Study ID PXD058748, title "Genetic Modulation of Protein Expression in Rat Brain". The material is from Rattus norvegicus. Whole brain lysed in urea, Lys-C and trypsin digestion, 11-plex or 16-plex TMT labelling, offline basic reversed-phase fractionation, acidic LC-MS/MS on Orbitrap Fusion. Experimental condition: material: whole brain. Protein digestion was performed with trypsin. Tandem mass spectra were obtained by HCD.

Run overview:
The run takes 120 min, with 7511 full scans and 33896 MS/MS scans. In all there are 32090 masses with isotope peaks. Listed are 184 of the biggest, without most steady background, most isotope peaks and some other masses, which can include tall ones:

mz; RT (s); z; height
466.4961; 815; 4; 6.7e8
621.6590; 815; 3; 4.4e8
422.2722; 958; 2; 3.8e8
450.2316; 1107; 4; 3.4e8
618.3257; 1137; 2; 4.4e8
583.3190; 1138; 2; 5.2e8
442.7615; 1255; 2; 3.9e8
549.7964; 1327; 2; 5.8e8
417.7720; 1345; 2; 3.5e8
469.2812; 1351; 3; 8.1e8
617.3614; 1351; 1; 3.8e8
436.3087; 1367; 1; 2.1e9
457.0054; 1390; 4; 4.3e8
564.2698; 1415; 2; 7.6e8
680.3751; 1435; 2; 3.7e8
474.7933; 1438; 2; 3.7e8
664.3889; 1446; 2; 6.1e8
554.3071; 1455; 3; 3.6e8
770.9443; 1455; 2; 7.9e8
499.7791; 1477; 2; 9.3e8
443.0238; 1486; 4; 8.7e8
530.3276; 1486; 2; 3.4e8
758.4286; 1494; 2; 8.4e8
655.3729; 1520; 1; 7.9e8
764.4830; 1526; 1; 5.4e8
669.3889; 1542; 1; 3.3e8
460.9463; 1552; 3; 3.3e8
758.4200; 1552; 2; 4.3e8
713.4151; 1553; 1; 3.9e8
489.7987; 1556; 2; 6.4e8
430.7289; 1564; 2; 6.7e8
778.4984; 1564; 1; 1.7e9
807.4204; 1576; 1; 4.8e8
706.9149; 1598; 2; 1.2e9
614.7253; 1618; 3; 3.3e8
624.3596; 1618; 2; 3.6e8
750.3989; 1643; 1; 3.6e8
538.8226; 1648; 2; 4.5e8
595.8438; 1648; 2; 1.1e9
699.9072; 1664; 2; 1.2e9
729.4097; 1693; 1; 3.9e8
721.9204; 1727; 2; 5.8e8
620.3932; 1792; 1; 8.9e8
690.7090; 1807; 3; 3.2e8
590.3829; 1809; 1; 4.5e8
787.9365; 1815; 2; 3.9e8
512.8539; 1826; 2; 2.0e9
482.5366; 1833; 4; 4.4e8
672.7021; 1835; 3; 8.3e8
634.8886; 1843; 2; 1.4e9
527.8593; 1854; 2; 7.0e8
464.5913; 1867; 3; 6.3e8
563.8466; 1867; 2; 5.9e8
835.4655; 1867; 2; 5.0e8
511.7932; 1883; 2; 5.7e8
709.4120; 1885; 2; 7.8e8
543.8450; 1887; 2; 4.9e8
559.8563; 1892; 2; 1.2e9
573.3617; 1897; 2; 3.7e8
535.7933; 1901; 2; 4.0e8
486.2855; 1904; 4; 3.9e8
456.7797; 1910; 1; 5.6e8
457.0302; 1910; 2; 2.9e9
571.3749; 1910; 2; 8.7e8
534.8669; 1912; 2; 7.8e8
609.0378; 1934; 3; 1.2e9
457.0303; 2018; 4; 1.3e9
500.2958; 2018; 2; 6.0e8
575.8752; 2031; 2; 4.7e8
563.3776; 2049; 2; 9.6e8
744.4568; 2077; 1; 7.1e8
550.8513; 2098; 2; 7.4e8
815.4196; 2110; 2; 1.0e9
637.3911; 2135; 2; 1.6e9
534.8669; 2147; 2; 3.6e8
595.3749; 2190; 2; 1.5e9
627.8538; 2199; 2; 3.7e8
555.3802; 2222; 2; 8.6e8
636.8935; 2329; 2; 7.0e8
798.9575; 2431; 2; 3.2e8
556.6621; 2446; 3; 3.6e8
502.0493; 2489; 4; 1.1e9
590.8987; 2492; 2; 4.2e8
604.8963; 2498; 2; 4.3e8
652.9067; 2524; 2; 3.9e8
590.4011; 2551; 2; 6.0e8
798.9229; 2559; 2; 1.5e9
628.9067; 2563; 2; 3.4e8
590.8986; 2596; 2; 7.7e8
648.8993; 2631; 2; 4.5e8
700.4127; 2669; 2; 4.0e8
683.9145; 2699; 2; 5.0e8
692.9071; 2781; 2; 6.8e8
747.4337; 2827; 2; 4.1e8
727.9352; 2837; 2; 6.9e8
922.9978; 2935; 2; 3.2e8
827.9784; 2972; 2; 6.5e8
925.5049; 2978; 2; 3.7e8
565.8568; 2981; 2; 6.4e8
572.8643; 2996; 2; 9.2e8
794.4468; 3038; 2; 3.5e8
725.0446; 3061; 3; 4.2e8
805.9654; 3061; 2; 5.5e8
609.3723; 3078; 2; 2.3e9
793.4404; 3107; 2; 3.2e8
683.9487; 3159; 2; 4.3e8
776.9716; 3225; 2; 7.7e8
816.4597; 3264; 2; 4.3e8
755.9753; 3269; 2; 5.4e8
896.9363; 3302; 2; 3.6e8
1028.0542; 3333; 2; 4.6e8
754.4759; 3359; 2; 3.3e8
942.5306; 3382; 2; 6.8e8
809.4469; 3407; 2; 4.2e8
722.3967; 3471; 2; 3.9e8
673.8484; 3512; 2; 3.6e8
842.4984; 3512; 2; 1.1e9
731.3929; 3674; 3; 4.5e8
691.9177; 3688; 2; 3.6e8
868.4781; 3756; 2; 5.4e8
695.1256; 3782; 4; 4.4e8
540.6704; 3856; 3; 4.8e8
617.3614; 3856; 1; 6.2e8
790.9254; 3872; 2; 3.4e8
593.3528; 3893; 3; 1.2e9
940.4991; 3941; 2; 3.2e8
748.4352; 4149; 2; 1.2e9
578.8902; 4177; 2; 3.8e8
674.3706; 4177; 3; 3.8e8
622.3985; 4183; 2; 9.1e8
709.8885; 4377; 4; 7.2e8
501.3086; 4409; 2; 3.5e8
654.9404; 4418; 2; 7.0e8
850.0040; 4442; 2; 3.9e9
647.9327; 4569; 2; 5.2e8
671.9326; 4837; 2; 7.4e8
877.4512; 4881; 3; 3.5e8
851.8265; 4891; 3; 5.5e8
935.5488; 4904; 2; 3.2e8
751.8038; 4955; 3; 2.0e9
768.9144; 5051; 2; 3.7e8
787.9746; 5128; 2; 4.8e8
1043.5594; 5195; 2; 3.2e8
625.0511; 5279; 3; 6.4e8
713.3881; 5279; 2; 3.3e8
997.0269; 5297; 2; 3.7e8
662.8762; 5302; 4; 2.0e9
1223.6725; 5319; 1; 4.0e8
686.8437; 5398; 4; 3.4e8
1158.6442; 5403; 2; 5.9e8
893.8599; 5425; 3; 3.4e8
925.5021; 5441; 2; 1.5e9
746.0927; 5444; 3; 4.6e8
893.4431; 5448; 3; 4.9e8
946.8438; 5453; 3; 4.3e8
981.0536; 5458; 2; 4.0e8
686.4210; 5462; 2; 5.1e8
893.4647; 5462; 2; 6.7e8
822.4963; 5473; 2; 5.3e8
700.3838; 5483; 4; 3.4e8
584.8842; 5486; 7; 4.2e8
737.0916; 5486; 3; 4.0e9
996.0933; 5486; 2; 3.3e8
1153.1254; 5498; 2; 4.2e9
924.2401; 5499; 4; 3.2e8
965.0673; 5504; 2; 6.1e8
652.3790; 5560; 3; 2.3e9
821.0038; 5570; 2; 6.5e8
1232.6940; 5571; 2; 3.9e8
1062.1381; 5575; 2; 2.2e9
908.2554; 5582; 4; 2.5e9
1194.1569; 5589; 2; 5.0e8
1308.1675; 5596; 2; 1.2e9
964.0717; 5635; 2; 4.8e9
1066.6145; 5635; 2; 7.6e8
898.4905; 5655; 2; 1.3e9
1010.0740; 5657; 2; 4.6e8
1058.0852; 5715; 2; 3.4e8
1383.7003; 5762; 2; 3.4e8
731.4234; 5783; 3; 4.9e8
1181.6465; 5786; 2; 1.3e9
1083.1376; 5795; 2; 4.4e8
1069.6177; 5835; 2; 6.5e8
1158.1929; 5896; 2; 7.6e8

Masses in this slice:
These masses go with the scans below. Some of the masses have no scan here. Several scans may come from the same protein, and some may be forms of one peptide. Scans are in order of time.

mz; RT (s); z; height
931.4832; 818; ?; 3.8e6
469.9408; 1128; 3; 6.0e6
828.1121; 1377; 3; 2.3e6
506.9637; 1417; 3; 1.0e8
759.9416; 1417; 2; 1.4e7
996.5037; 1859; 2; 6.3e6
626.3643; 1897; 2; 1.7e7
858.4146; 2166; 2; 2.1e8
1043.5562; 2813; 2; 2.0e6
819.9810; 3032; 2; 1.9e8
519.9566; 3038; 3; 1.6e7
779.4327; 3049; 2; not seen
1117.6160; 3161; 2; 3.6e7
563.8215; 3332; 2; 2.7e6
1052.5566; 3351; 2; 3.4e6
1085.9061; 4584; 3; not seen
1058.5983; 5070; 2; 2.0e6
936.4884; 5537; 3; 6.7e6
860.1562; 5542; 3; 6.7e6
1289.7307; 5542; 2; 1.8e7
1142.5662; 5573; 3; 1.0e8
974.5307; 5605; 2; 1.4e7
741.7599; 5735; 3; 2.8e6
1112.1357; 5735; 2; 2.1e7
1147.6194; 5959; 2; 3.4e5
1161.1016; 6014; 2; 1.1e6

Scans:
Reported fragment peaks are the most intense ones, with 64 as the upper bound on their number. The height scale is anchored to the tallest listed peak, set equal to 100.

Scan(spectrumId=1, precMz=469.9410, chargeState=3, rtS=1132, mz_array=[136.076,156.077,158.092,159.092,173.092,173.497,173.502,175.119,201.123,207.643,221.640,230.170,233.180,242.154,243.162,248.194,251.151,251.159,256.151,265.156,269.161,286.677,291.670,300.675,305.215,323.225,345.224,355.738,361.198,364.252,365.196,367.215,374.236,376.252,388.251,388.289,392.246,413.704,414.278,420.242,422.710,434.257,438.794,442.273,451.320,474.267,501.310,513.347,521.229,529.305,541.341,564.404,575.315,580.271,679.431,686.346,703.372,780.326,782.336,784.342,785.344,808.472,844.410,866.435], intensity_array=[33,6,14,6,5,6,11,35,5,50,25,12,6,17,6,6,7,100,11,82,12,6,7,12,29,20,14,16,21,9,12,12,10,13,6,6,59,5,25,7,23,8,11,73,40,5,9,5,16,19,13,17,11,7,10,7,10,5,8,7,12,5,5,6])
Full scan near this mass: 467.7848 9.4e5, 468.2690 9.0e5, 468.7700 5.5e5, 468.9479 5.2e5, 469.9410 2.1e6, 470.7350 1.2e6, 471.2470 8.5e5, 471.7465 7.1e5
Peaks accounted for: {"b2 2+": 265.156, "b1": 392.246, "y1": 451.320, "tag ion": 305.215, "b5 2+": 422.710, "b2": 529.305, "y2": 564.404, "b3 2+": 300.675, "b4 2+": 365.196, "b2-H2O 2+": 256.151, "y3": 679.431, "a2": 501.310, "a1": 364.252, "b3-H2O 2+": 291.670, "b5-H2O 2+": 413.704, "b5": 844.410, "y4": 808.472}
Putative peptide: (tmtpro)-SHAEDLK(tmtpro)
How sure: 98%

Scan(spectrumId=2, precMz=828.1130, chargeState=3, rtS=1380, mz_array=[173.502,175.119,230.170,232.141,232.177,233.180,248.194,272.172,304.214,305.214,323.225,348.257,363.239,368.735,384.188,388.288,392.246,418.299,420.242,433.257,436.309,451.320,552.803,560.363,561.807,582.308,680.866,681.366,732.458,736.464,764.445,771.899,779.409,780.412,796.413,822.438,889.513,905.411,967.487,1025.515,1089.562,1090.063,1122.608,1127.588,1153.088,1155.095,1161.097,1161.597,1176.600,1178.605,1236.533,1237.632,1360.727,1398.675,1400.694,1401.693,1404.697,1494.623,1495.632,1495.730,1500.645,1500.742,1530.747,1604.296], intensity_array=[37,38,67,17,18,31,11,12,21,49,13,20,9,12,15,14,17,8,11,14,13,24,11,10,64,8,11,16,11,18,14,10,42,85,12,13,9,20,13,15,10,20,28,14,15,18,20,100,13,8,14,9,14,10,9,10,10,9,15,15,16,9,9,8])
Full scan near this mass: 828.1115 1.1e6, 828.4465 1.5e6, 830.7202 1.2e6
Peaks accounted for: {"y6 2+": 561.807, "tag ion": 305.214, "y6": 1122.608, "y1": 451.320, "y2 2+": 304.214, "y3": 736.464, "b1": 392.246, "b6 2+ isotope": 681.366, "b6": 1360.727, "y4 2+": 433.257, "precursor-NH3 3+": 822.438, "y3 2+": 368.735, "b6 2+": 680.866, "y6-H2O 2+": 552.803, "y8 isotope": 1401.693, "y8": 1400.694, "y7": 1237.632}
Putative peptide: (tmtpro)-SK(tmtpro)EEYDQEEERK(tmtpro)
How sure: 99%

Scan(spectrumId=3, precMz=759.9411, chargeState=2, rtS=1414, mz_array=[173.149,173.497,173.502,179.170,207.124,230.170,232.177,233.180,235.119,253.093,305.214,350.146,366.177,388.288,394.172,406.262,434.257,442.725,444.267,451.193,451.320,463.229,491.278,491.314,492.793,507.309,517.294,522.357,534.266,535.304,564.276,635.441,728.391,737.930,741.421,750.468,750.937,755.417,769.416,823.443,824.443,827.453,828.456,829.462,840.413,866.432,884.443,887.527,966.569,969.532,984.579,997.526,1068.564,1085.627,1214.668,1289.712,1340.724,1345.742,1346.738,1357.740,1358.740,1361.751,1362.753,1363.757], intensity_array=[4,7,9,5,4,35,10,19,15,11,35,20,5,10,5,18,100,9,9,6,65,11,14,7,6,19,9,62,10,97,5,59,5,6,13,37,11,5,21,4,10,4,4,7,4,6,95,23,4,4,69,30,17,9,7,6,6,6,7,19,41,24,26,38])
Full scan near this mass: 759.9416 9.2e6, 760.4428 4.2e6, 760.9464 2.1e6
Peaks accounted for: {"b1": 434.257, "b2": 535.304, "b5": 884.443, "y6": 984.579, "y1": 451.320, "y2": 522.357, "y3": 635.441, "y4": 750.468, "tag ion": 305.214, "b6": 997.526, "y5": 887.527, "b4": 769.416, "int PHD": 350.146, "a2": 507.309, "a1": 406.262, "b7": 1068.564, "int PH": 235.119, "a4": 741.421, "int HD": 253.093, "int PHDI": 463.229, "precursor-H2O 2+": 750.937, "int PHDIA": 534.266, "y7": 1085.627, "y5 2+": 444.267, "b2-H2O": 517.294, "b5 2+": 442.725, "y6 2+": 492.793, "b5-H2O": 866.432, "int TPHD": 451.193, "int HDI": 366.177, "int PH-CO": 207.124, "a6": 969.532, "y6-H2O": 966.569}
Putative peptide: (tmtpro)-ETPHDIAK(tmtpro)
How sure: 99%

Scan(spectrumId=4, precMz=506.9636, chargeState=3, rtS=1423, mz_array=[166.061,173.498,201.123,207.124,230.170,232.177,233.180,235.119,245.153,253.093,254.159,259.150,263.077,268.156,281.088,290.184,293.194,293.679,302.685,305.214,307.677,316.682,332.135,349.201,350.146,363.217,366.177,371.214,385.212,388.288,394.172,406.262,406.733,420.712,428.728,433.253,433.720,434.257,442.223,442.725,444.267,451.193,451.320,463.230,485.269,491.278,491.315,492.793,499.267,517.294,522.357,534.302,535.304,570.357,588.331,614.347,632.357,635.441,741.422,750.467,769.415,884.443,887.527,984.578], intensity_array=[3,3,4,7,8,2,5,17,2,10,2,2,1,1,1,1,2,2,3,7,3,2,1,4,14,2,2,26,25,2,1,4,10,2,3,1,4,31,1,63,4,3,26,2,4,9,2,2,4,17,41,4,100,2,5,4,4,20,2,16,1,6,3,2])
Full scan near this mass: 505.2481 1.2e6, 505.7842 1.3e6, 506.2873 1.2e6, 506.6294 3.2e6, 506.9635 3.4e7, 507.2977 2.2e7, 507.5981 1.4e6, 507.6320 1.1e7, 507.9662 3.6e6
Same neutral mass as scan 3, at another charge and at about the same time. Recurring here: that scan's y1, y2, y3, y4, y5, y5 2+, y6 and y6 2+.
Peaks accounted for: {"b2": 535.304, "b5 2+": 442.725, "y2": 522.357, "b1": 434.257, "y1": 451.320, "b4 2+": 385.212, "y3": 635.441, "b2-H2O": 517.294, "int PH": 235.119, "y4": 750.467, "int PHD": 350.146, "int HD": 253.093, "tag ion": 305.214, "int PH-CO": 207.124, "b5": 884.443, "b6 2+": 499.267, "b5-H2O 2+": 433.720, "a1": 406.262, "y5 2+": 444.267, "b3-H2O": 614.347, "b3": 632.357, "y5": 887.527, "int TPHD": 451.193, "int HDI": 366.177, "int PHDI": 463.230, "y6 2+": 492.793, "y6": 984.578, "a4": 741.422, "b4": 769.415}
Putative peptide: (tmtpro)-ETPHDIAK(tmtpro)
How sure: 99%

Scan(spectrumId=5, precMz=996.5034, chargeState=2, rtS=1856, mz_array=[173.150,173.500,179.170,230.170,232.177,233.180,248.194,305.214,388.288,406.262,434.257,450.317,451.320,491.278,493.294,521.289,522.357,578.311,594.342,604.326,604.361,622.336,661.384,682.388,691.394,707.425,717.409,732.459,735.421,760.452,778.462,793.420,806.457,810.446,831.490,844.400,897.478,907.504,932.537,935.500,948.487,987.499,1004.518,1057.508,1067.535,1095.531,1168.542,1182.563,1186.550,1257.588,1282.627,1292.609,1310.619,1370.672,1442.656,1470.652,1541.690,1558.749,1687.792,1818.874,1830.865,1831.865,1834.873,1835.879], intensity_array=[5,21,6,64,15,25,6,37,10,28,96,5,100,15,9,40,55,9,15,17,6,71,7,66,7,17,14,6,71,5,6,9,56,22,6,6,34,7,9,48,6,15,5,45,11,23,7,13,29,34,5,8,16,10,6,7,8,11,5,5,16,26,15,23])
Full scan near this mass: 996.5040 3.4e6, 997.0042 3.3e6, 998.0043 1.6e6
Peaks accounted for: {"y1": 451.320, "b1": 434.257, "b4": 735.421, "b3": 622.336, "y3": 682.388, "b5": 806.457, "y2": 522.357, "b6": 935.500, "y6": 1057.508, "b2": 521.289, "tag ion": 305.214, "y5": 897.478, "y8": 1257.588, "y7": 1186.550, "a1": 406.262, "b7": 1095.531, "y4": 810.446, "b3-H2O": 604.326, "a4": 707.425, "b9": 1310.619, "a3": 594.342, "precursor-H2O 2+": 987.499, "b4-H2O": 717.409, "b8": 1182.563, "a7": 1067.535, "y11": 1558.749, "y9": 1370.672, "y4-NH3": 793.420, "a2": 493.294, "b11": 1541.690, "b9-H2O": 1292.609, "a6": 907.504, "b10": 1470.652, "y7-H2O": 1168.542, "a5": 778.462, "a10": 1442.656, "a9": 1282.627}
Putative peptide: (tmtpro)-ESTLAEC(cam)SQC(cam)AK(tmtpro)
How sure: 99%

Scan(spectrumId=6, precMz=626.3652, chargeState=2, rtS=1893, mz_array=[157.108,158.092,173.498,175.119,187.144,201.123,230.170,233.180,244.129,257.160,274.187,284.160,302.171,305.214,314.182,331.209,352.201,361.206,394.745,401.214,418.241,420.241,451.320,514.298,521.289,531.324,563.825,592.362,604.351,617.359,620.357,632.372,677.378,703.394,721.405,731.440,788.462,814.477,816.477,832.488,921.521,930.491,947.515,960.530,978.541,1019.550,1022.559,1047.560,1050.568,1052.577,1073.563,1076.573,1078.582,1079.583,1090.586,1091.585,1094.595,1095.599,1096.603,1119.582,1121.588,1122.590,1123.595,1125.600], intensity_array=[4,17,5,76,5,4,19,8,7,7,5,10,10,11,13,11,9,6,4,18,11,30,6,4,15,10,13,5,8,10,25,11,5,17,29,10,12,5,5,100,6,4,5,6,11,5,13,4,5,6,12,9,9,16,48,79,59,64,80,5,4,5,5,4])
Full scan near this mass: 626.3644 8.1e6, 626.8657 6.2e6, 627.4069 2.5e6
Peaks accounted for: {"y8": 832.488, "y1": 175.119, "b1": 420.241, "b4": 721.405, "b3": 620.357, "y4-NH3": 401.214, "b4-H2O": 703.394, "y1-NH3": 158.092, "b2": 521.289, "y3-NH3": 314.182, "y6": 632.372, "y4": 418.241, "y3": 331.209, "b7": 978.541, "tag ion": 305.214, "int TVT-H2O": 284.160, "y5": 531.324, "y7": 731.440, "precursor-H2O 2+": 617.359, "int TVT": 302.171, "y2-NH3": 257.160, "int SGV": 244.129, "b7-H2O": 960.530, "b6": 921.521, "b5-H2O": 816.477, "y8-H2O": 814.477, "y2": 274.187, "a3": 592.362, "y5-NH3": 514.298, "int TV": 201.123, "y1-H2O": 157.108}
Putative peptide: (tmtpro)-DTVTISGVR
How sure: 99%

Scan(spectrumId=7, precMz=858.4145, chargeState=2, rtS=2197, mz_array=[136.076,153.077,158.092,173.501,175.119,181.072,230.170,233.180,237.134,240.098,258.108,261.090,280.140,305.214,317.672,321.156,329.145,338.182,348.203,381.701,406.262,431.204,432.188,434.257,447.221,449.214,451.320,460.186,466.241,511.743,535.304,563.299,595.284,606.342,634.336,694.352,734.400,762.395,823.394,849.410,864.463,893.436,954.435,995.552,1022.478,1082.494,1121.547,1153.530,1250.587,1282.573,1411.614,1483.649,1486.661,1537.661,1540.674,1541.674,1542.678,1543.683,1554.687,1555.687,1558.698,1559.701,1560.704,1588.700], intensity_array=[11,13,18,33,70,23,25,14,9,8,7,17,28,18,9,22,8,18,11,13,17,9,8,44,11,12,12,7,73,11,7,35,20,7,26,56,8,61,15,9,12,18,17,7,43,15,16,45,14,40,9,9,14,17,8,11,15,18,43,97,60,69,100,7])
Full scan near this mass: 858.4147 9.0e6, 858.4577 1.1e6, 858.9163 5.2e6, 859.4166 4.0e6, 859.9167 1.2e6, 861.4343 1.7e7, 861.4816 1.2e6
Peaks accounted for: {"y3": 466.241, "y1": 175.119, "b4": 762.395, "y5": 694.352, "y9": 1153.530, "b1": 434.257, "b6": 1022.478, "y10": 1282.573, "b2": 563.299, "b3": 634.336, "y2-NH3": 321.156, "y4": 595.284, "b5": 893.436, "y1-NH3": 158.092, "tag ion": 305.214, "y2": 338.182, "a1": 406.262, "int ME": 261.090, "y7": 954.435, "b7": 1121.547, "y8": 1082.494, "y6": 823.394, "b8": 1250.587, "y3-NH3": 449.214, "Imm-Y": 136.076, "precursor-H2O 2+": 849.410, "int EQ-H2O": 240.098, "a4": 734.400, "int EAQ": 329.145, "a3": 606.342, "int EQ": 258.108, "a2": 535.304, "int EAQM": 460.186}
Putative peptide: (tmtpro)-EEAQMEVEQYR
How sure: 99%

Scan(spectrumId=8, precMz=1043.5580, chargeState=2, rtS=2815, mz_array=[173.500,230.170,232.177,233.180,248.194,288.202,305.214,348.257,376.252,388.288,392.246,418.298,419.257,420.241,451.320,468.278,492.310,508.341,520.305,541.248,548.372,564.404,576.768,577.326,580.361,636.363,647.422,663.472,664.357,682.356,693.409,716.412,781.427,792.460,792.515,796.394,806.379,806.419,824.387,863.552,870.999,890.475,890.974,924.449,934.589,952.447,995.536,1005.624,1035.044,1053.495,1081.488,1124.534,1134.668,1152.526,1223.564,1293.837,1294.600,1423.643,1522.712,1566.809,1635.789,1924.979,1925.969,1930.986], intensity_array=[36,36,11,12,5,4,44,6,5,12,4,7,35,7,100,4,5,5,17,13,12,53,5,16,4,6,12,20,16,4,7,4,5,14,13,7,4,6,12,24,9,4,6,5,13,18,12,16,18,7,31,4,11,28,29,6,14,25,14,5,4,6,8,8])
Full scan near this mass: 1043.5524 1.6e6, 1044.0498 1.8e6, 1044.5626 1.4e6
Peaks accounted for: {"y1": 451.320, "y2": 564.404, "tag ion": 305.214, "b1": 419.257, "b7": 1081.488, "b9": 1223.564, "b8": 1152.526, "b11": 1423.643, "y5": 863.552, "y3": 663.472, "b6": 952.447, "precursor-NH3 2+": 1035.044, "b2": 520.305, "b3": 577.326, "b4": 664.357, "y7": 1005.624, "b10": 1294.600, "b12": 1522.712, "y6": 934.589, "y4": 792.515, "b5": 824.387, "y8": 1134.668, "a5": 796.394, "a7": 1053.495, "a4": 636.363, "y12": 1566.809, "a6": 924.449, "a2": 492.310, "a8": 1124.534, "b5-H2O": 806.379, "b13": 1635.789}
Putative peptide: (tmtpro)-NTGSC(cam)QEAAAEVLK(tmtpro)
How sure: 99%

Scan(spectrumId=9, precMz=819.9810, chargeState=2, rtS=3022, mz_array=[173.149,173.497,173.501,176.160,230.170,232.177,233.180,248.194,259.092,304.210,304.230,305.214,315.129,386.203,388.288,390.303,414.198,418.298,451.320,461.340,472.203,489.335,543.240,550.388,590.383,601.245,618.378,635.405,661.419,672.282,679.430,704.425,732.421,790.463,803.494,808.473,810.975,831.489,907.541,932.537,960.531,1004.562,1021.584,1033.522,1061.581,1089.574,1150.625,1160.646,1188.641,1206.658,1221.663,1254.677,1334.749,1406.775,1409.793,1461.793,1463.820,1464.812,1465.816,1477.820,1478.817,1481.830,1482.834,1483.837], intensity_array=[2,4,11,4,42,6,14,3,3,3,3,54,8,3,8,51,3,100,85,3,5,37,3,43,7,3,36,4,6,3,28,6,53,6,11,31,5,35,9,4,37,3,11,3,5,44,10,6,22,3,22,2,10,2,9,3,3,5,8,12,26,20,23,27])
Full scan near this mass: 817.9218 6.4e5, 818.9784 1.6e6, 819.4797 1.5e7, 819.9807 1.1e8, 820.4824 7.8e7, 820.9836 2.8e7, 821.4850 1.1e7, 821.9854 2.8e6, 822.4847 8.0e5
Peaks accounted for: {"b1": 418.298, "y1": 451.320, "tag ion": 305.214, "b4": 732.421, "a1": 390.303, "b7": 1089.574, "y2": 550.388, "b2": 489.335, "b6": 960.531, "b3": 618.378, "b5": 831.489, "y4": 808.473, "y3": 679.430, "b8": 1188.641, "y8": 1221.663, "a5": 803.494, "y6": 1021.584, "y7": 1150.625, "y5": 907.541, "int AEN": 315.129, "a3": 590.383, "a8": 1160.646, "y4-H2O": 790.463, "a4": 704.425, "y3-H2O": 661.419, "precursor-H2O 2+": 810.975, "a7": 1061.581, "int ENVE": 472.203, "a6": 932.537, "int AENV": 414.198, "int EE": 259.092, "a2": 461.340, "y6-NH3": 1004.562}
Putative peptide: (tmtpro)-IAENVEEVK(tmtpro)
How sure: 99%

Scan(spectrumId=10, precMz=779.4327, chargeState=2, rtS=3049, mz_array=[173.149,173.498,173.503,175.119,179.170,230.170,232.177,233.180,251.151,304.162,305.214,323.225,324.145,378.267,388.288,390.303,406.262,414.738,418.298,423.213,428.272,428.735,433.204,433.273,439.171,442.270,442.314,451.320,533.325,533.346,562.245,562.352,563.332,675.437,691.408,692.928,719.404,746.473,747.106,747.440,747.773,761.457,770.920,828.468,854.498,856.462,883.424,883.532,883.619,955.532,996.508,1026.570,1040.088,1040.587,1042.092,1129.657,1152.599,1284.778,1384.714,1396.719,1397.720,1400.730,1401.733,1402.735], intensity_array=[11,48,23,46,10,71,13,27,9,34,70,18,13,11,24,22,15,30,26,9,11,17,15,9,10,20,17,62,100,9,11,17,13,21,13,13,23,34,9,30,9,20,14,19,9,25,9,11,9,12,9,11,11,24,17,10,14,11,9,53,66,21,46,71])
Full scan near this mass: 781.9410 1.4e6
Peaks accounted for: {"tag ion": 305.214, "y1": 175.119, "b5": 746.473, "y2": 304.162, "b4": 675.437, "b6 2+": 442.270, "b3": 562.352, "y3": 433.204, "b1": 406.262, "precursor-NH3 2+": 770.920, "y10": 1152.599, "b8 2+": 563.332, "b6": 883.532, "y4": 562.245, "a1": 378.267, "y8": 996.508, "y7": 883.424}
Putative peptide: (tmtpro)-TGVLAHLEEER
How sure: 99%

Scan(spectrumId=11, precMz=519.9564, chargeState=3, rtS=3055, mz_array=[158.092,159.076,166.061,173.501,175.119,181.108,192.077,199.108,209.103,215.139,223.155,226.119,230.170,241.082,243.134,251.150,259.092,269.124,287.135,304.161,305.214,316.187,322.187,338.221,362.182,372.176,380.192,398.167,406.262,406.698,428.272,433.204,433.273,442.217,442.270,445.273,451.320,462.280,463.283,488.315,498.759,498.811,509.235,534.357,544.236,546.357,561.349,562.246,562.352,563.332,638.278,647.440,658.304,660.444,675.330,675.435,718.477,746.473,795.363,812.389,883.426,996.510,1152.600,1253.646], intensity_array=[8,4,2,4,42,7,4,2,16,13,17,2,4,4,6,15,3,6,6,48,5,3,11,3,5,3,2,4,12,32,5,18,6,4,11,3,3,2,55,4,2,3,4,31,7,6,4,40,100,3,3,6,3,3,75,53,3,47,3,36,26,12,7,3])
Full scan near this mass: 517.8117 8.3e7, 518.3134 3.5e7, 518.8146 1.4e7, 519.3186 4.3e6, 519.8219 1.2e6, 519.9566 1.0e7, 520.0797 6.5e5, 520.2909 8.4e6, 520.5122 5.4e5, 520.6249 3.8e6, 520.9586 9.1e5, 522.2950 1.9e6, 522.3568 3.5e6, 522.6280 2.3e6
The same neutral mass as scan 10, at another charge and at about the same time. Shared peaks include scan 10's b8 2+, y1, y2, y3, y4, y7, y8 and y10.
Peaks accounted for: {"b3": 562.352, "y5": 675.330, "b2": 463.283, "b4": 675.435, "y2": 304.161, "b5": 746.473, "y1": 175.119, "y4": 562.246, "y6": 812.389, "y6 2+": 406.698, "a3": 534.357, "y7": 883.426, "y3": 433.204, "int HL-CO": 223.155, "int AH": 209.103, "int HL": 251.150, "int LE-CO": 215.139, "y8": 996.510, "b1": 406.262, "int LAH": 322.187, "b6 2+": 442.270, "y1-NH3": 158.092, "int AH-CO": 181.108, "y4-H2O": 544.236, "y10": 1152.600, "y2-NH3": 287.135, "int LE": 243.134, "a4": 647.440, "int HLE-H2O": 362.182, "tag ion": 305.214, "int EE-H2O": 241.082, "y7 2+": 442.217, "int HLEE": 509.235, "int EE": 259.092, "a5": 718.477, "b8 2+": 563.332, "b2-H2O": 445.273, "y5-NH3": 658.304, "b7 2+": 498.811, "int LEE": 372.176, "y6-NH3": 795.363, "int HLE": 380.192, "y8 2+": 498.759}
Putative peptide: (tmtpro)-TGVLAHLEEER
How sure: 99%

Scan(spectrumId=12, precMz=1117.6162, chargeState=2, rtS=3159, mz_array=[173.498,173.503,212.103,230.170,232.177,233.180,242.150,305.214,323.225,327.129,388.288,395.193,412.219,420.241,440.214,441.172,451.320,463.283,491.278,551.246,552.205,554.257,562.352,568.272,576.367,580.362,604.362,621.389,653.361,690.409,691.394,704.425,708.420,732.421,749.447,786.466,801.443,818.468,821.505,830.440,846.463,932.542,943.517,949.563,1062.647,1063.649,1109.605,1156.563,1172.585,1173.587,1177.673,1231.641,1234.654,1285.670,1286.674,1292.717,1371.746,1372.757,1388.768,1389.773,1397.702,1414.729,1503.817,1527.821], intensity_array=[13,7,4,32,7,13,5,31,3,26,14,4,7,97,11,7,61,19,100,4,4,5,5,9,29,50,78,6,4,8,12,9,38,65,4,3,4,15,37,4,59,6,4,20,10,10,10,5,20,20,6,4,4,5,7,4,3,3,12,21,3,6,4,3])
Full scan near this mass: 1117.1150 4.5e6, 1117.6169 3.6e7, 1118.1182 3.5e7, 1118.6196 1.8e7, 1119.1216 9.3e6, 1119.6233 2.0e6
Peaks accounted for: {"b2": 491.278, "b1": 420.241, "b3": 604.362, "b4": 732.421, "y1": 451.320, "b5": 846.463, "y2": 580.362, "y3": 708.420, "y4": 821.505, "tag ion": 305.214, "a3": 576.367, "int PND": 327.129, "y5": 949.563, "b8 isotope": 1173.587, "b8": 1172.585, "a2": 463.283, "a5": 818.468, "y3-NH3": 691.394, "y9": 1388.768, "int PNDI": 440.214, "y6 isotope": 1063.649, "y6": 1062.647, "a4": 704.425, "int PNDIQ": 568.272, "y3-H2O": 690.409, "int NPND": 441.172, "b9 isotope": 1286.674, "y5-NH3": 932.542, "y7": 1177.673, "b9": 1285.670, "y2-H2O": 562.352, "int IQ": 242.150, "b6": 943.517, "int NP": 212.103, "y9-NH3 isotope": 1372.757, "y9-NH3": 1371.746}
Putative peptide: (tmtpro)-DAIQNPNDIQLQEK(tmtpro)
How sure: 99%

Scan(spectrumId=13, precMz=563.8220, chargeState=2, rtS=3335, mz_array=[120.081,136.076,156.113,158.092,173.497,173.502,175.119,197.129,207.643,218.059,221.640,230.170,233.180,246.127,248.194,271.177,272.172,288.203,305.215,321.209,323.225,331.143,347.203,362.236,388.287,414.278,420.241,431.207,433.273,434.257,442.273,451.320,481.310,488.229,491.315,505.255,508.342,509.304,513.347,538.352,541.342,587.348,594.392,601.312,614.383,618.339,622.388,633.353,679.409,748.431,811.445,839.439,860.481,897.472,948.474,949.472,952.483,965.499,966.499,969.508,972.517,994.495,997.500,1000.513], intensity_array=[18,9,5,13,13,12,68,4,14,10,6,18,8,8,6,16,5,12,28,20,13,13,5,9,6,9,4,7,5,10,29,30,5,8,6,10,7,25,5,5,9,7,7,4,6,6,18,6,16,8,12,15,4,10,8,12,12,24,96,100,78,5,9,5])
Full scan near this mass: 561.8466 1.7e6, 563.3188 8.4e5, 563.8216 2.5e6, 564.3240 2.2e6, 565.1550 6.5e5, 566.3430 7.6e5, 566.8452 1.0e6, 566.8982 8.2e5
Peaks accounted for: {"y1": 175.119, "tag ion": 305.215, "b2": 509.304, "Imm-F": 120.081, "b3": 622.388, "y2-NH3": 271.177, "b4": 679.409, "b5": 839.439, "y1-NH3": 158.092, "int LGC(cam)": 331.143, "a5": 811.445, "y2": 288.203, "y4": 505.255, "b1": 362.236, "y4-NH3": 488.229, "y3-NH3": 431.207, "a3": 594.392, "y5": 618.339, "a2": 481.310, "y5-NH3": 601.312}
Putative peptide: (tmtpro)-GFLGC(cam)IR
How sure: 99%

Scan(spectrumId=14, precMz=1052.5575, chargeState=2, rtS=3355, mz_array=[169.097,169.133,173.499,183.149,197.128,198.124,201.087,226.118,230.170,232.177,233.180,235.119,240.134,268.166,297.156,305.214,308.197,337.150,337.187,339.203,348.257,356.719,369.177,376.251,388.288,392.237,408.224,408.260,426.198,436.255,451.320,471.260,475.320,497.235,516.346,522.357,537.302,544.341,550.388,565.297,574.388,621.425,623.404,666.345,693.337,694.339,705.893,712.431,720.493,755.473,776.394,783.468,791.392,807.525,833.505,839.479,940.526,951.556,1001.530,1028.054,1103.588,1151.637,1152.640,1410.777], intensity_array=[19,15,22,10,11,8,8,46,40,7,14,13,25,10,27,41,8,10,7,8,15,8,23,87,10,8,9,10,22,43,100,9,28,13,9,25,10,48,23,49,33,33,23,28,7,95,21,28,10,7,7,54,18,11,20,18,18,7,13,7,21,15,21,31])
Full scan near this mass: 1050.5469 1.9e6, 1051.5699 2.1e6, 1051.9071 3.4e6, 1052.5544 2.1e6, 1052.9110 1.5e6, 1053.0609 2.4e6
Peaks accounted for: {"y1": 451.320, "b3": 694.339, "b2": 565.297, "b1": 436.255, "tag ion": 305.214, "y10": 1410.777, "a3": 666.345, "y2": 522.357, "y3": 623.404, "y7": 1103.588, "y10 2+": 705.893, "y5": 839.479, "b4": 791.392, "y6": 940.526, "b6": 1001.530, "a2": 537.302, "a1": 408.260, "int PPIY": 471.260, "int PPI": 308.197}
Putative peptide: (tmtpro)-MEEPPIYTSETAK(tmtpro)
How sure: 99%
Probably mixed in: (tmtpro)-APAPAAPAAEPQAEAPVASSEQSVAVK(tmtpro) (3+, m/z 1051.57): b3 544.341, y2 550.388, y3 621.425, b5 712.431, y4 720.493, b6 783.468, y5 807.525, b8 951.556, b10 1151.637

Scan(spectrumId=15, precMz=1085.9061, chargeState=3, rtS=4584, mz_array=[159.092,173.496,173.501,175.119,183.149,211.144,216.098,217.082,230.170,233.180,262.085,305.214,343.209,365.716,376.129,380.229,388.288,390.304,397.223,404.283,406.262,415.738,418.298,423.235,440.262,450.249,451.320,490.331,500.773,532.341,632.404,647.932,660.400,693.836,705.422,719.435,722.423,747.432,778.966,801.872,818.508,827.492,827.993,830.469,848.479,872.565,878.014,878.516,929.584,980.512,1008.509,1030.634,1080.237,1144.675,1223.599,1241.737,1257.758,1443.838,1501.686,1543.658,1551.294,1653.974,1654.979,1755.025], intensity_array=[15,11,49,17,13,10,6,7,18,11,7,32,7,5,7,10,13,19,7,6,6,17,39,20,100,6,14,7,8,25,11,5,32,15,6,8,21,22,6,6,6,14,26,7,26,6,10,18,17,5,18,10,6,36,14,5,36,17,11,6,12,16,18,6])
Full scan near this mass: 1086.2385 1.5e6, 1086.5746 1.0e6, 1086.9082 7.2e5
Peaks accounted for: {"y4": 440.262, "b1": 418.298, "y8": 1144.675, "y9": 1257.758, "b3": 660.400, "tag ion": 305.214, "b5": 848.479, "y12 2+ isotope": 827.993, "b2": 532.341, "b4": 747.432, "y10 2+": 722.423, "y4-NH3": 423.235, "a1": 390.304, "b6": 1008.509, "y13 2+ isotope": 878.516, "y12 isotope": 1654.979, "y10": 1443.838, "y6": 929.584, "y1": 175.119, "y12": 1653.974, "Imm-W": 159.092, "y12 2+": 827.492, "b8": 1223.599, "int PL-CO": 183.149, "b10": 1501.686, "a3": 632.404, "y7": 1030.634, "int PL": 211.144, "y13 2+": 878.014, "a4": 719.435, "int GK(tmtpro)": 490.331, "int TC(cam)": 262.085, "int PLW": 397.223, "int DT": 217.082, "b5-H2O": 830.469, "int C(cam)TN": 376.129, "y3": 343.209, "y5": 872.565, "precursor-NH3 3+": 1080.237, "int NTGK(tmtpro)": 705.422, "y11 2+": 778.966, "y13": 1755.025, "int QS": 216.098, "a6": 980.512}
Putative peptide: (tmtpro)-LNQSTC(cam)TNYDTPLWLNTGK(tmtpro)PPAR
How sure: 99%

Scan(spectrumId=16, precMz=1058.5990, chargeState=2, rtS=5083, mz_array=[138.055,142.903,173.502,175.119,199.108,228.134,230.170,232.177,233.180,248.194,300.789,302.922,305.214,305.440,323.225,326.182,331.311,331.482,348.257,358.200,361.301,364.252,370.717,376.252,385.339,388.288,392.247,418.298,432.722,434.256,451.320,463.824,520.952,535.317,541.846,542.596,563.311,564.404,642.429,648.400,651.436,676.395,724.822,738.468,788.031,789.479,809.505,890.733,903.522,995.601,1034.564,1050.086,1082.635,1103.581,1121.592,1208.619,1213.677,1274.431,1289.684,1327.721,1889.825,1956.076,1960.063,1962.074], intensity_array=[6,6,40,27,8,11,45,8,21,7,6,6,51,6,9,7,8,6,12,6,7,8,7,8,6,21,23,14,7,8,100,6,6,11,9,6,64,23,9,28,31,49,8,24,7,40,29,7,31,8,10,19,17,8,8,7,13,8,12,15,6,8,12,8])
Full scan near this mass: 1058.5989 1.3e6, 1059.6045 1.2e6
Peaks accounted for: {"y1": 451.320, "b3": 563.311, "tag ion": 305.214, "b4": 676.395, "b5": 789.479, "b6": 903.522, "y3": 651.436, "y5": 809.505, "a4": 648.400, "y4": 738.468, "y2": 564.404, "b1": 392.247, "precursor-NH3 2+": 1050.086, "y8": 1082.635, "y10": 1327.721, "y9": 1213.677, "b10-H2O": 1289.684, "int NI": 228.134, "a3": 535.317, "b7": 1034.564, "y7": 995.601, "a1": 364.252, "b8": 1121.592, "b8-H2O": 1103.581, "b9": 1208.619}
Putative peptide: (tmtpro)-SGNIINMSSVASSIK(tmtpro)
How sure: 99%

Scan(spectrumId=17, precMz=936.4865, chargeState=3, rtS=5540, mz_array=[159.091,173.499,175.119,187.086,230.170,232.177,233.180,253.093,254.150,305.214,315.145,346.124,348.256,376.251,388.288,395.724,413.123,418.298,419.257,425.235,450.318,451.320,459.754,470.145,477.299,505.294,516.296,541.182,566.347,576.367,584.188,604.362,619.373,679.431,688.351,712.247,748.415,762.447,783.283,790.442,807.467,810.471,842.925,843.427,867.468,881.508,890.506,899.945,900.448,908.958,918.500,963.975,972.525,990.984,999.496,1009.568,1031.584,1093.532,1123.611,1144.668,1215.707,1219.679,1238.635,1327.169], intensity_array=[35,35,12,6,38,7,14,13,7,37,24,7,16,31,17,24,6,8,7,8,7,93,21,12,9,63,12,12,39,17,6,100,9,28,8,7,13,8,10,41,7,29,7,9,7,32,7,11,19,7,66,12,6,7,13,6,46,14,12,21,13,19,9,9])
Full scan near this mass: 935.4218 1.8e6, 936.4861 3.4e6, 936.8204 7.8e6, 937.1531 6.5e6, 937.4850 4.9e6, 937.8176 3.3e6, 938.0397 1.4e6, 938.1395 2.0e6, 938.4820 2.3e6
Peaks accounted for: {"b3": 604.362, "y1": 451.320, "b5": 918.500, "b2": 505.294, "b6": 1031.584, "b4": 790.442, "y2": 566.347, "tag ion": 305.214, "Imm-W": 159.091, "y5": 881.508, "b1": 376.251, "y4": 810.471, "y3": 679.431, "int WQ": 315.145, "b7": 1144.668, "b13 2+ isotope": 900.448, "a3": 576.367, "a1": 348.256, "int HD": 253.093, "b8": 1215.707, "b15 2+": 999.496, "b14 2+": 963.975, "y7": 1123.611, "int GC(cam)HD": 470.145, "b13 2+": 899.945, "a2": 477.299, "b12 2+ isotope": 843.427, "y8": 1238.635, "a4": 762.447, "y9 2+": 688.351, "b12 2+": 842.925, "a5": 890.506, "b15-NH3 2+": 990.984, "y6": 1009.568, "int C(cam)HD": 413.123}
Putative peptide: (tmtpro)-AEVWQLLAGC(cam)HDNQAMLDK(tmtpro)
How sure: 99%

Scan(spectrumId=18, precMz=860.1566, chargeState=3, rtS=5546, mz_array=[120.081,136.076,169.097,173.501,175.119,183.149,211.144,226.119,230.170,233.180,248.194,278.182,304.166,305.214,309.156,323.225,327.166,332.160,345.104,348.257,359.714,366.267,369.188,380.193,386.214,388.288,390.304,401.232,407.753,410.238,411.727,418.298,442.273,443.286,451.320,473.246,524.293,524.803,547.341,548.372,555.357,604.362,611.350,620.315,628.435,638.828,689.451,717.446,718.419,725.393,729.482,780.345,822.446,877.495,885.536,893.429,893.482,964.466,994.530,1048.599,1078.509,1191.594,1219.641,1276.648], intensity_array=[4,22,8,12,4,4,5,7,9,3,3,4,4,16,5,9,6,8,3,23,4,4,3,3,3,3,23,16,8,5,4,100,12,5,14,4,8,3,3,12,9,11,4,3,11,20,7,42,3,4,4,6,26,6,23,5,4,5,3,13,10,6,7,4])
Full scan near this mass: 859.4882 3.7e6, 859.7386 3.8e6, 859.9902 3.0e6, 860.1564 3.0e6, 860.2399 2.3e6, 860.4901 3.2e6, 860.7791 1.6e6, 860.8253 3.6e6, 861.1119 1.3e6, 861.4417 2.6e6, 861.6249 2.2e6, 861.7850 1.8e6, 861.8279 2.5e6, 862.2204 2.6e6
Peaks accounted for: {"b1": 418.298, "b4": 717.446, "y4": 822.446, "b6": 885.536, "a1": 390.304, "Imm-Y": 136.076, "tag ion": 305.214, "y1": 451.320, "b7": 1048.599, "b3": 604.362, "int PA": 169.097, "int PAY": 332.160, "int PQ": 226.119, "a4": 689.451, "y8": 1219.641, "int PQT": 327.166, "int PQT-H2O": 309.156, "int IP": 211.144, "int IP-CO": 183.149, "y4 2+": 411.727, "y2": 611.350, "y5": 893.482, "y3": 725.393, "b2": 547.341, "y6": 994.530}
Putative peptide: (tmtpro)-LEGIPAYIVVPQTAPNC(cam)K(tmtpro)
How sure: 99%

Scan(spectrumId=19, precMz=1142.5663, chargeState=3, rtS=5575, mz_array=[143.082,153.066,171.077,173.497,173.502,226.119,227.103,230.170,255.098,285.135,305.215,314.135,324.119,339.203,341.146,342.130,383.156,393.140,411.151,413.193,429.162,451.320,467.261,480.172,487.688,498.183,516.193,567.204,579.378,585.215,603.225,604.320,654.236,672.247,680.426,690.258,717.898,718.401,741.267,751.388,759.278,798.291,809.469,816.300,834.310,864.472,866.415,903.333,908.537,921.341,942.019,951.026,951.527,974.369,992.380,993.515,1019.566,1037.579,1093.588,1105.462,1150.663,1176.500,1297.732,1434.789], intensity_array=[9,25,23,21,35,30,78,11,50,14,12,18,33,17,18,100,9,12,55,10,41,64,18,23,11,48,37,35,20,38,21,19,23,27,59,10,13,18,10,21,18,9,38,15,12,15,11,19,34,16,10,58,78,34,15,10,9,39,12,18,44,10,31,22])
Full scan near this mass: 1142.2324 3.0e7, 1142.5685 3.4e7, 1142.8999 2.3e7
Peaks accounted for: {"b3-CH4SO": 342.130, "y13 2+ isotope": 951.527, "y1": 451.320, "y3": 680.426, "y13 2+": 951.026, "b2-CH4SO": 255.098, "y7": 1150.663, "b4-CH4SO": 429.162, "y6": 1037.579, "y4": 809.469, "b5-CH4SO": 516.193, "y5": 908.537, "y8": 1297.732, "y9": 1434.789, "b6-CH4SO": 603.225, "int PQLQHF": 751.388, "y2": 579.378, "int PQLQH": 604.320, "y9 2+ isotope": 718.401, "b12-CH4SO": 1105.462, "int PQLQ": 467.261, "int DPQ": 341.146, "int PQL": 339.203, "b10-CH4SO": 921.341, "b11-CH4SO": 992.380, "y9 2+": 717.898, "b9-CH4SO": 834.310, "y16 2+": 1093.588, "tag ion": 305.215, "b7-CH4SO": 690.258, "b13-CH4SO": 1176.500, "y13-H2O 2+": 942.019, "int QHF": 413.193, "y6-H2O": 1019.566}
Putative peptide: (ac)-M(ox)ESSSSSSGSALAAVDPQLQHFIEVETQK(tmtpro)
How sure: 90%

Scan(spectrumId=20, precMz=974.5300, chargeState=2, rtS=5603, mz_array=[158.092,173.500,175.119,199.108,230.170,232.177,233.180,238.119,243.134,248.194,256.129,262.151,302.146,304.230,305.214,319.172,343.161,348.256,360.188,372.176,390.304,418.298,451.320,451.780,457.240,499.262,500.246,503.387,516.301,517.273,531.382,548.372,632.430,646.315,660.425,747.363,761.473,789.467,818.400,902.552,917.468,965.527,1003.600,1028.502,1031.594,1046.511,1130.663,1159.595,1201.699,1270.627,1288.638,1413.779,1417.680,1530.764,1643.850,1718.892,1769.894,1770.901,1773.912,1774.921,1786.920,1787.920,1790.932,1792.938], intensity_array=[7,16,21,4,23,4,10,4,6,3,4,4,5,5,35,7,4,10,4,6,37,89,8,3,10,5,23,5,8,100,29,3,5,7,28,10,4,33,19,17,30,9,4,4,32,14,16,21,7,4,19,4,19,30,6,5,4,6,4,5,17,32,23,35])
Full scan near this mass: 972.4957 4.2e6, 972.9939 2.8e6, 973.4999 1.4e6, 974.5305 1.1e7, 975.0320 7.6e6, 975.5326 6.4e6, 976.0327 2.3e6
Peaks accounted for: {"y5": 517.273, "b1": 418.298, "a1": 390.304, "tag ion": 305.214, "b4": 789.467, "b6": 1031.594, "y9": 917.468, "y14": 1530.764, "b2": 531.382, "b3": 660.425, "y5-NH3": 500.246, "y11": 1159.595, "y1": 175.119, "y12": 1288.638, "y13": 1417.680, "y8": 818.400, "b5": 902.552, "b7": 1130.663, "y10": 1046.511, "y7": 747.363, "precursor-H2O 2+": 965.527, "y6": 646.315, "b8": 1201.699, "y3": 319.172, "y1-NH3": 158.092, "int LE": 243.134, "int LEE": 372.176, "y3-NH3": 302.146, "y5-H2O": 499.262, "a2": 503.387, "a3": 632.430, "a4": 761.473, "int PTG": 256.129, "b10-H2O": 1413.779, "int PTG-H2O": 238.119, "int PT": 199.108, "y12-H2O": 1270.627, "int PTGS": 343.161, "y2": 262.151, "a6": 1003.600, "y10-H2O": 1028.502}
Putative peptide: (tmtpro)-LLEELEVATEPTGSR
How sure: 99%

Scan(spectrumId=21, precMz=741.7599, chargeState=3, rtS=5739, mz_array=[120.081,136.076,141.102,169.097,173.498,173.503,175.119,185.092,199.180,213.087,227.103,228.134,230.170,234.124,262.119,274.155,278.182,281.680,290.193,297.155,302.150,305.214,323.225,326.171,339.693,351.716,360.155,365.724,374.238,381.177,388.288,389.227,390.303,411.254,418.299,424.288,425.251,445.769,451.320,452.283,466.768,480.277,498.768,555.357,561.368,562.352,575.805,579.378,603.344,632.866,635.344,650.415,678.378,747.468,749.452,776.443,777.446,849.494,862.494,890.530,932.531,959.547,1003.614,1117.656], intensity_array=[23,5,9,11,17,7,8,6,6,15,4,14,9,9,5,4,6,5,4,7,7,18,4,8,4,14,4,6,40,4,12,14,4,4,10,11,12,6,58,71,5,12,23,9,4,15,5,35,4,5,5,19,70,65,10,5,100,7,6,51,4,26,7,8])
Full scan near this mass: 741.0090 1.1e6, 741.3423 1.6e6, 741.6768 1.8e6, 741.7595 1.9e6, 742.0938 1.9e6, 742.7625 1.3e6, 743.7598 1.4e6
Peaks accounted for: {"b4": 777.446, "b1": 452.283, "b3": 678.378, "y4": 747.468, "y1": 451.320, "b5": 890.530, "y4 2+": 374.238, "y2": 579.378, "y6": 959.547, "Imm-F": 120.081, "y3": 650.415, "tag ion": 305.214, "int PD": 213.087, "y2-NH3": 562.352, "int IN": 228.134, "y6 2+": 480.277, "a1": 424.288, "int PA": 169.097, "a4": 749.452, "int PA-CO": 141.102, "int NF-CO": 234.124, "int PEV": 326.171, "b7": 1117.656, "b6": 1003.614, "int PAQ": 297.155, "y5": 862.494, "int PD-CO": 185.092, "y4-NH3 2+": 365.724, "int NF": 262.119, "y2-NH3 2+": 281.680, "int PE": 227.103, "y2 2+": 290.193, "int PDPA": 381.177, "y2-H2O": 561.368, "int FPD": 360.155}
Putative peptide: (tmtpro)-FPEVIINFPDPAQK(tmtpro)
How sure: 99%

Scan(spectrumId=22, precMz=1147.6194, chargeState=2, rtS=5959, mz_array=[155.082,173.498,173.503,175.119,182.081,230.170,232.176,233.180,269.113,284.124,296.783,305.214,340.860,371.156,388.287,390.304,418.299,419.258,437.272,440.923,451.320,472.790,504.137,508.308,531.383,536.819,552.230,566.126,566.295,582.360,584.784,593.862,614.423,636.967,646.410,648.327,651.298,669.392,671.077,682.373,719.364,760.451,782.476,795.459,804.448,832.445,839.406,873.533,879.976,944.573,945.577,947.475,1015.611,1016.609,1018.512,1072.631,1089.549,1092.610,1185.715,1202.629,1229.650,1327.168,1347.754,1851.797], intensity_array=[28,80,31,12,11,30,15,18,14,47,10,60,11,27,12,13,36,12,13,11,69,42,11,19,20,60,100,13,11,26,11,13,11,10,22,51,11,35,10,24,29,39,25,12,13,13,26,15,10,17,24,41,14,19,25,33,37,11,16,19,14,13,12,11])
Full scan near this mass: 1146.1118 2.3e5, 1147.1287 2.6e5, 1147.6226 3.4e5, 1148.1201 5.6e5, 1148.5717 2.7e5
Peaks accounted for: {"y1": 451.320, "tag ion": 305.214, "b3": 648.327, "b6": 947.475, "b8": 1089.549, "y3": 669.392, "b4": 719.364, "y2": 582.360, "b7": 1018.512, "y4": 782.476, "b9": 1202.629, "a5": 804.448, "b5": 832.445, "y9": 1347.754, "b1": 419.258, "y6": 1092.610}
Putative peptide: (tmtpro)-NNDALDAALFYLSMK(tmtpro)
How sure: 99%

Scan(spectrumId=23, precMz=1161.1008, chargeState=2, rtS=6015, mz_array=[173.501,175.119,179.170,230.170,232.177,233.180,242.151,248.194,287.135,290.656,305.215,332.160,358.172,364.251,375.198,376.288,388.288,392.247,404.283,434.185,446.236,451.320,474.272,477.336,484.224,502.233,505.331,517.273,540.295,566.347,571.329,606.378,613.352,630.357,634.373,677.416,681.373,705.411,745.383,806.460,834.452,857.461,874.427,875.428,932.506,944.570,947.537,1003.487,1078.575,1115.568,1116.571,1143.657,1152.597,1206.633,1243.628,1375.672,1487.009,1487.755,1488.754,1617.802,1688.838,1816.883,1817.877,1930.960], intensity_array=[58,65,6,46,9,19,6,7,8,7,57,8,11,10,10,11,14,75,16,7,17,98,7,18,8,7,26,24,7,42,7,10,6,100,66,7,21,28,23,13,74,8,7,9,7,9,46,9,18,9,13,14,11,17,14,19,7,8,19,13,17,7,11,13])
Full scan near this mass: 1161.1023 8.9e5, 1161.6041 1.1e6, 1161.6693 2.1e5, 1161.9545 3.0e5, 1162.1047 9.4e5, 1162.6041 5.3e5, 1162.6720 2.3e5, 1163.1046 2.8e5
Peaks accounted for: {"y6": 630.357, "b1": 392.247, "b5": 834.452, "b3": 634.373, "y1": 175.119, "tag ion": 305.215, "b6": 947.537, "b4": 705.411, "b2": 505.331, "y5": 517.273, "y7": 745.383, "b7": 1078.575, "a2": 477.336, "b8": 1206.633, "y4": 446.236, "y11": 1243.628, "a5": 806.460, "precursor-NH3 2+": 1152.597, "y16 isotope": 1817.877, "y3-NH3": 358.172, "a1": 364.251, "a3": 606.378, "y3": 375.198, "y10": 1115.568, "y2-NH3": 287.135, "y13": 1487.755, "y16": 1816.883, "y8": 874.427, "int ELMQ": 502.233, "a4": 677.416, "int QL": 242.151}
Putative peptide: (tmtpro)-SLEAELMQLQEDLAAAER
How sure: 99%

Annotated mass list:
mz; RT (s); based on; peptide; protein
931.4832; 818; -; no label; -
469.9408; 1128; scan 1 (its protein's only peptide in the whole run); (tmtpro)-SHAEDLK(tmtpro); Slc4a1 (rests on one peptide)
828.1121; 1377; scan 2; (tmtpro)-SK(tmtpro)EEYDQEEERK(tmtpro); Cfap36
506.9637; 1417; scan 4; (tmtpro)-ETPHDIAK(tmtpro); Sord
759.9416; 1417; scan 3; (tmtpro)-ETPHDIAK(tmtpro); Sord
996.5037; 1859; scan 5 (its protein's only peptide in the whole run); (tmtpro)-ESTLAEC(cam)SQC(cam)AK(tmtpro); Clcc1 (rests on one peptide)
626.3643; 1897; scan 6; (tmtpro)-DTVTISGVR; Lrba
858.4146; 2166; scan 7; (tmtpro)-EEAQMEVEQYR; Atp6v1g2
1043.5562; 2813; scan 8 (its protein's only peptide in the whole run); (tmtpro)-NTGSC(cam)QEAAAEVLK(tmtpro); Sptlc2 (rests on one peptide)
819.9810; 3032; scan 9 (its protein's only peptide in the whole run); (tmtpro)-IAENVEEVK(tmtpro); Stx1a (rests on one peptide)
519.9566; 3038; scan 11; (tmtpro)-TGVLAHLEEER; Myh11
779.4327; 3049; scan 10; (tmtpro)-TGVLAHLEEER; Myh11
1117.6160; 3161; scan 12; (tmtpro)-DAIQNPNDIQLQEK(tmtpro); Cyria
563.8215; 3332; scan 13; (tmtpro)-GFLGC(cam)IR; Cntnap2 (or a close relative)
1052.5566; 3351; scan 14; (tmtpro)-MEEPPIYTSETAK(tmtpro); Cfap36
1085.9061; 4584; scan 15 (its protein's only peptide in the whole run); (tmtpro)-LNQSTC(cam)TNYDTPLWLNTGK(tmtpro)PPAR; Shisa9 (rests on one peptide)
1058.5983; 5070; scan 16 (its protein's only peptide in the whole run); (tmtpro)-SGNIINMSSVASSIK(tmtpro); Bdh2 (rests on one peptide)
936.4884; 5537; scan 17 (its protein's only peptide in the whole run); (tmtpro)-AEVWQLLAGC(cam)HDNQAMLDK(tmtpro); Rabgap1l (rests on one peptide)
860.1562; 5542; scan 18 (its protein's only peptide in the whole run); (tmtpro)-LEGIPAYIVVPQTAPNC(cam)K(tmtpro); Srr (rests on one peptide)
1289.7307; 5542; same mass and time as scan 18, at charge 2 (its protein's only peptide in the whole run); (tmtpro)-LEGIPAYIVVPQTAPNC(cam)K(tmtpro); Srr (rests on one peptide)
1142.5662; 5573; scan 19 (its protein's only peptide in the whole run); (ac)-M(ox)ESSSSSSGSALAAVDPQLQHFIEVETQK(tmtpro); Timm8a (rests on one peptide)
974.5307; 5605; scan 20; (tmtpro)-LLEELEVATEPTGSR; Igbp1
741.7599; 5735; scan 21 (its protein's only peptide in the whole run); (tmtpro)-FPEVIINFPDPAQK(tmtpro); Hdlbp (rests on one peptide)
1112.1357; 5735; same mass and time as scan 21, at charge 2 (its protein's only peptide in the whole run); (tmtpro)-FPEVIINFPDPAQK(tmtpro); Hdlbp (rests on one peptide)
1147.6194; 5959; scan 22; (tmtpro)-NNDALDAALFYLSMK(tmtpro); Dmxl2
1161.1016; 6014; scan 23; (tmtpro)-SLEAELMQLQEDLAAAER; Myh11

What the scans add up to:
- Scans 2 and 14: 2 peptides of Cilia- and flagella-associated protein 36 (Cfap36, Q4V8E4). These scans cover residues 164-175 and 185-197 of its 343 residues.
- Scans 10, 11 and 23: 2 peptides of Myosin heavy chain 11 (Myh11, A0A8I5ZNN9). These scans cover residues 779-789 and 1691-1708 of its 1980 residues.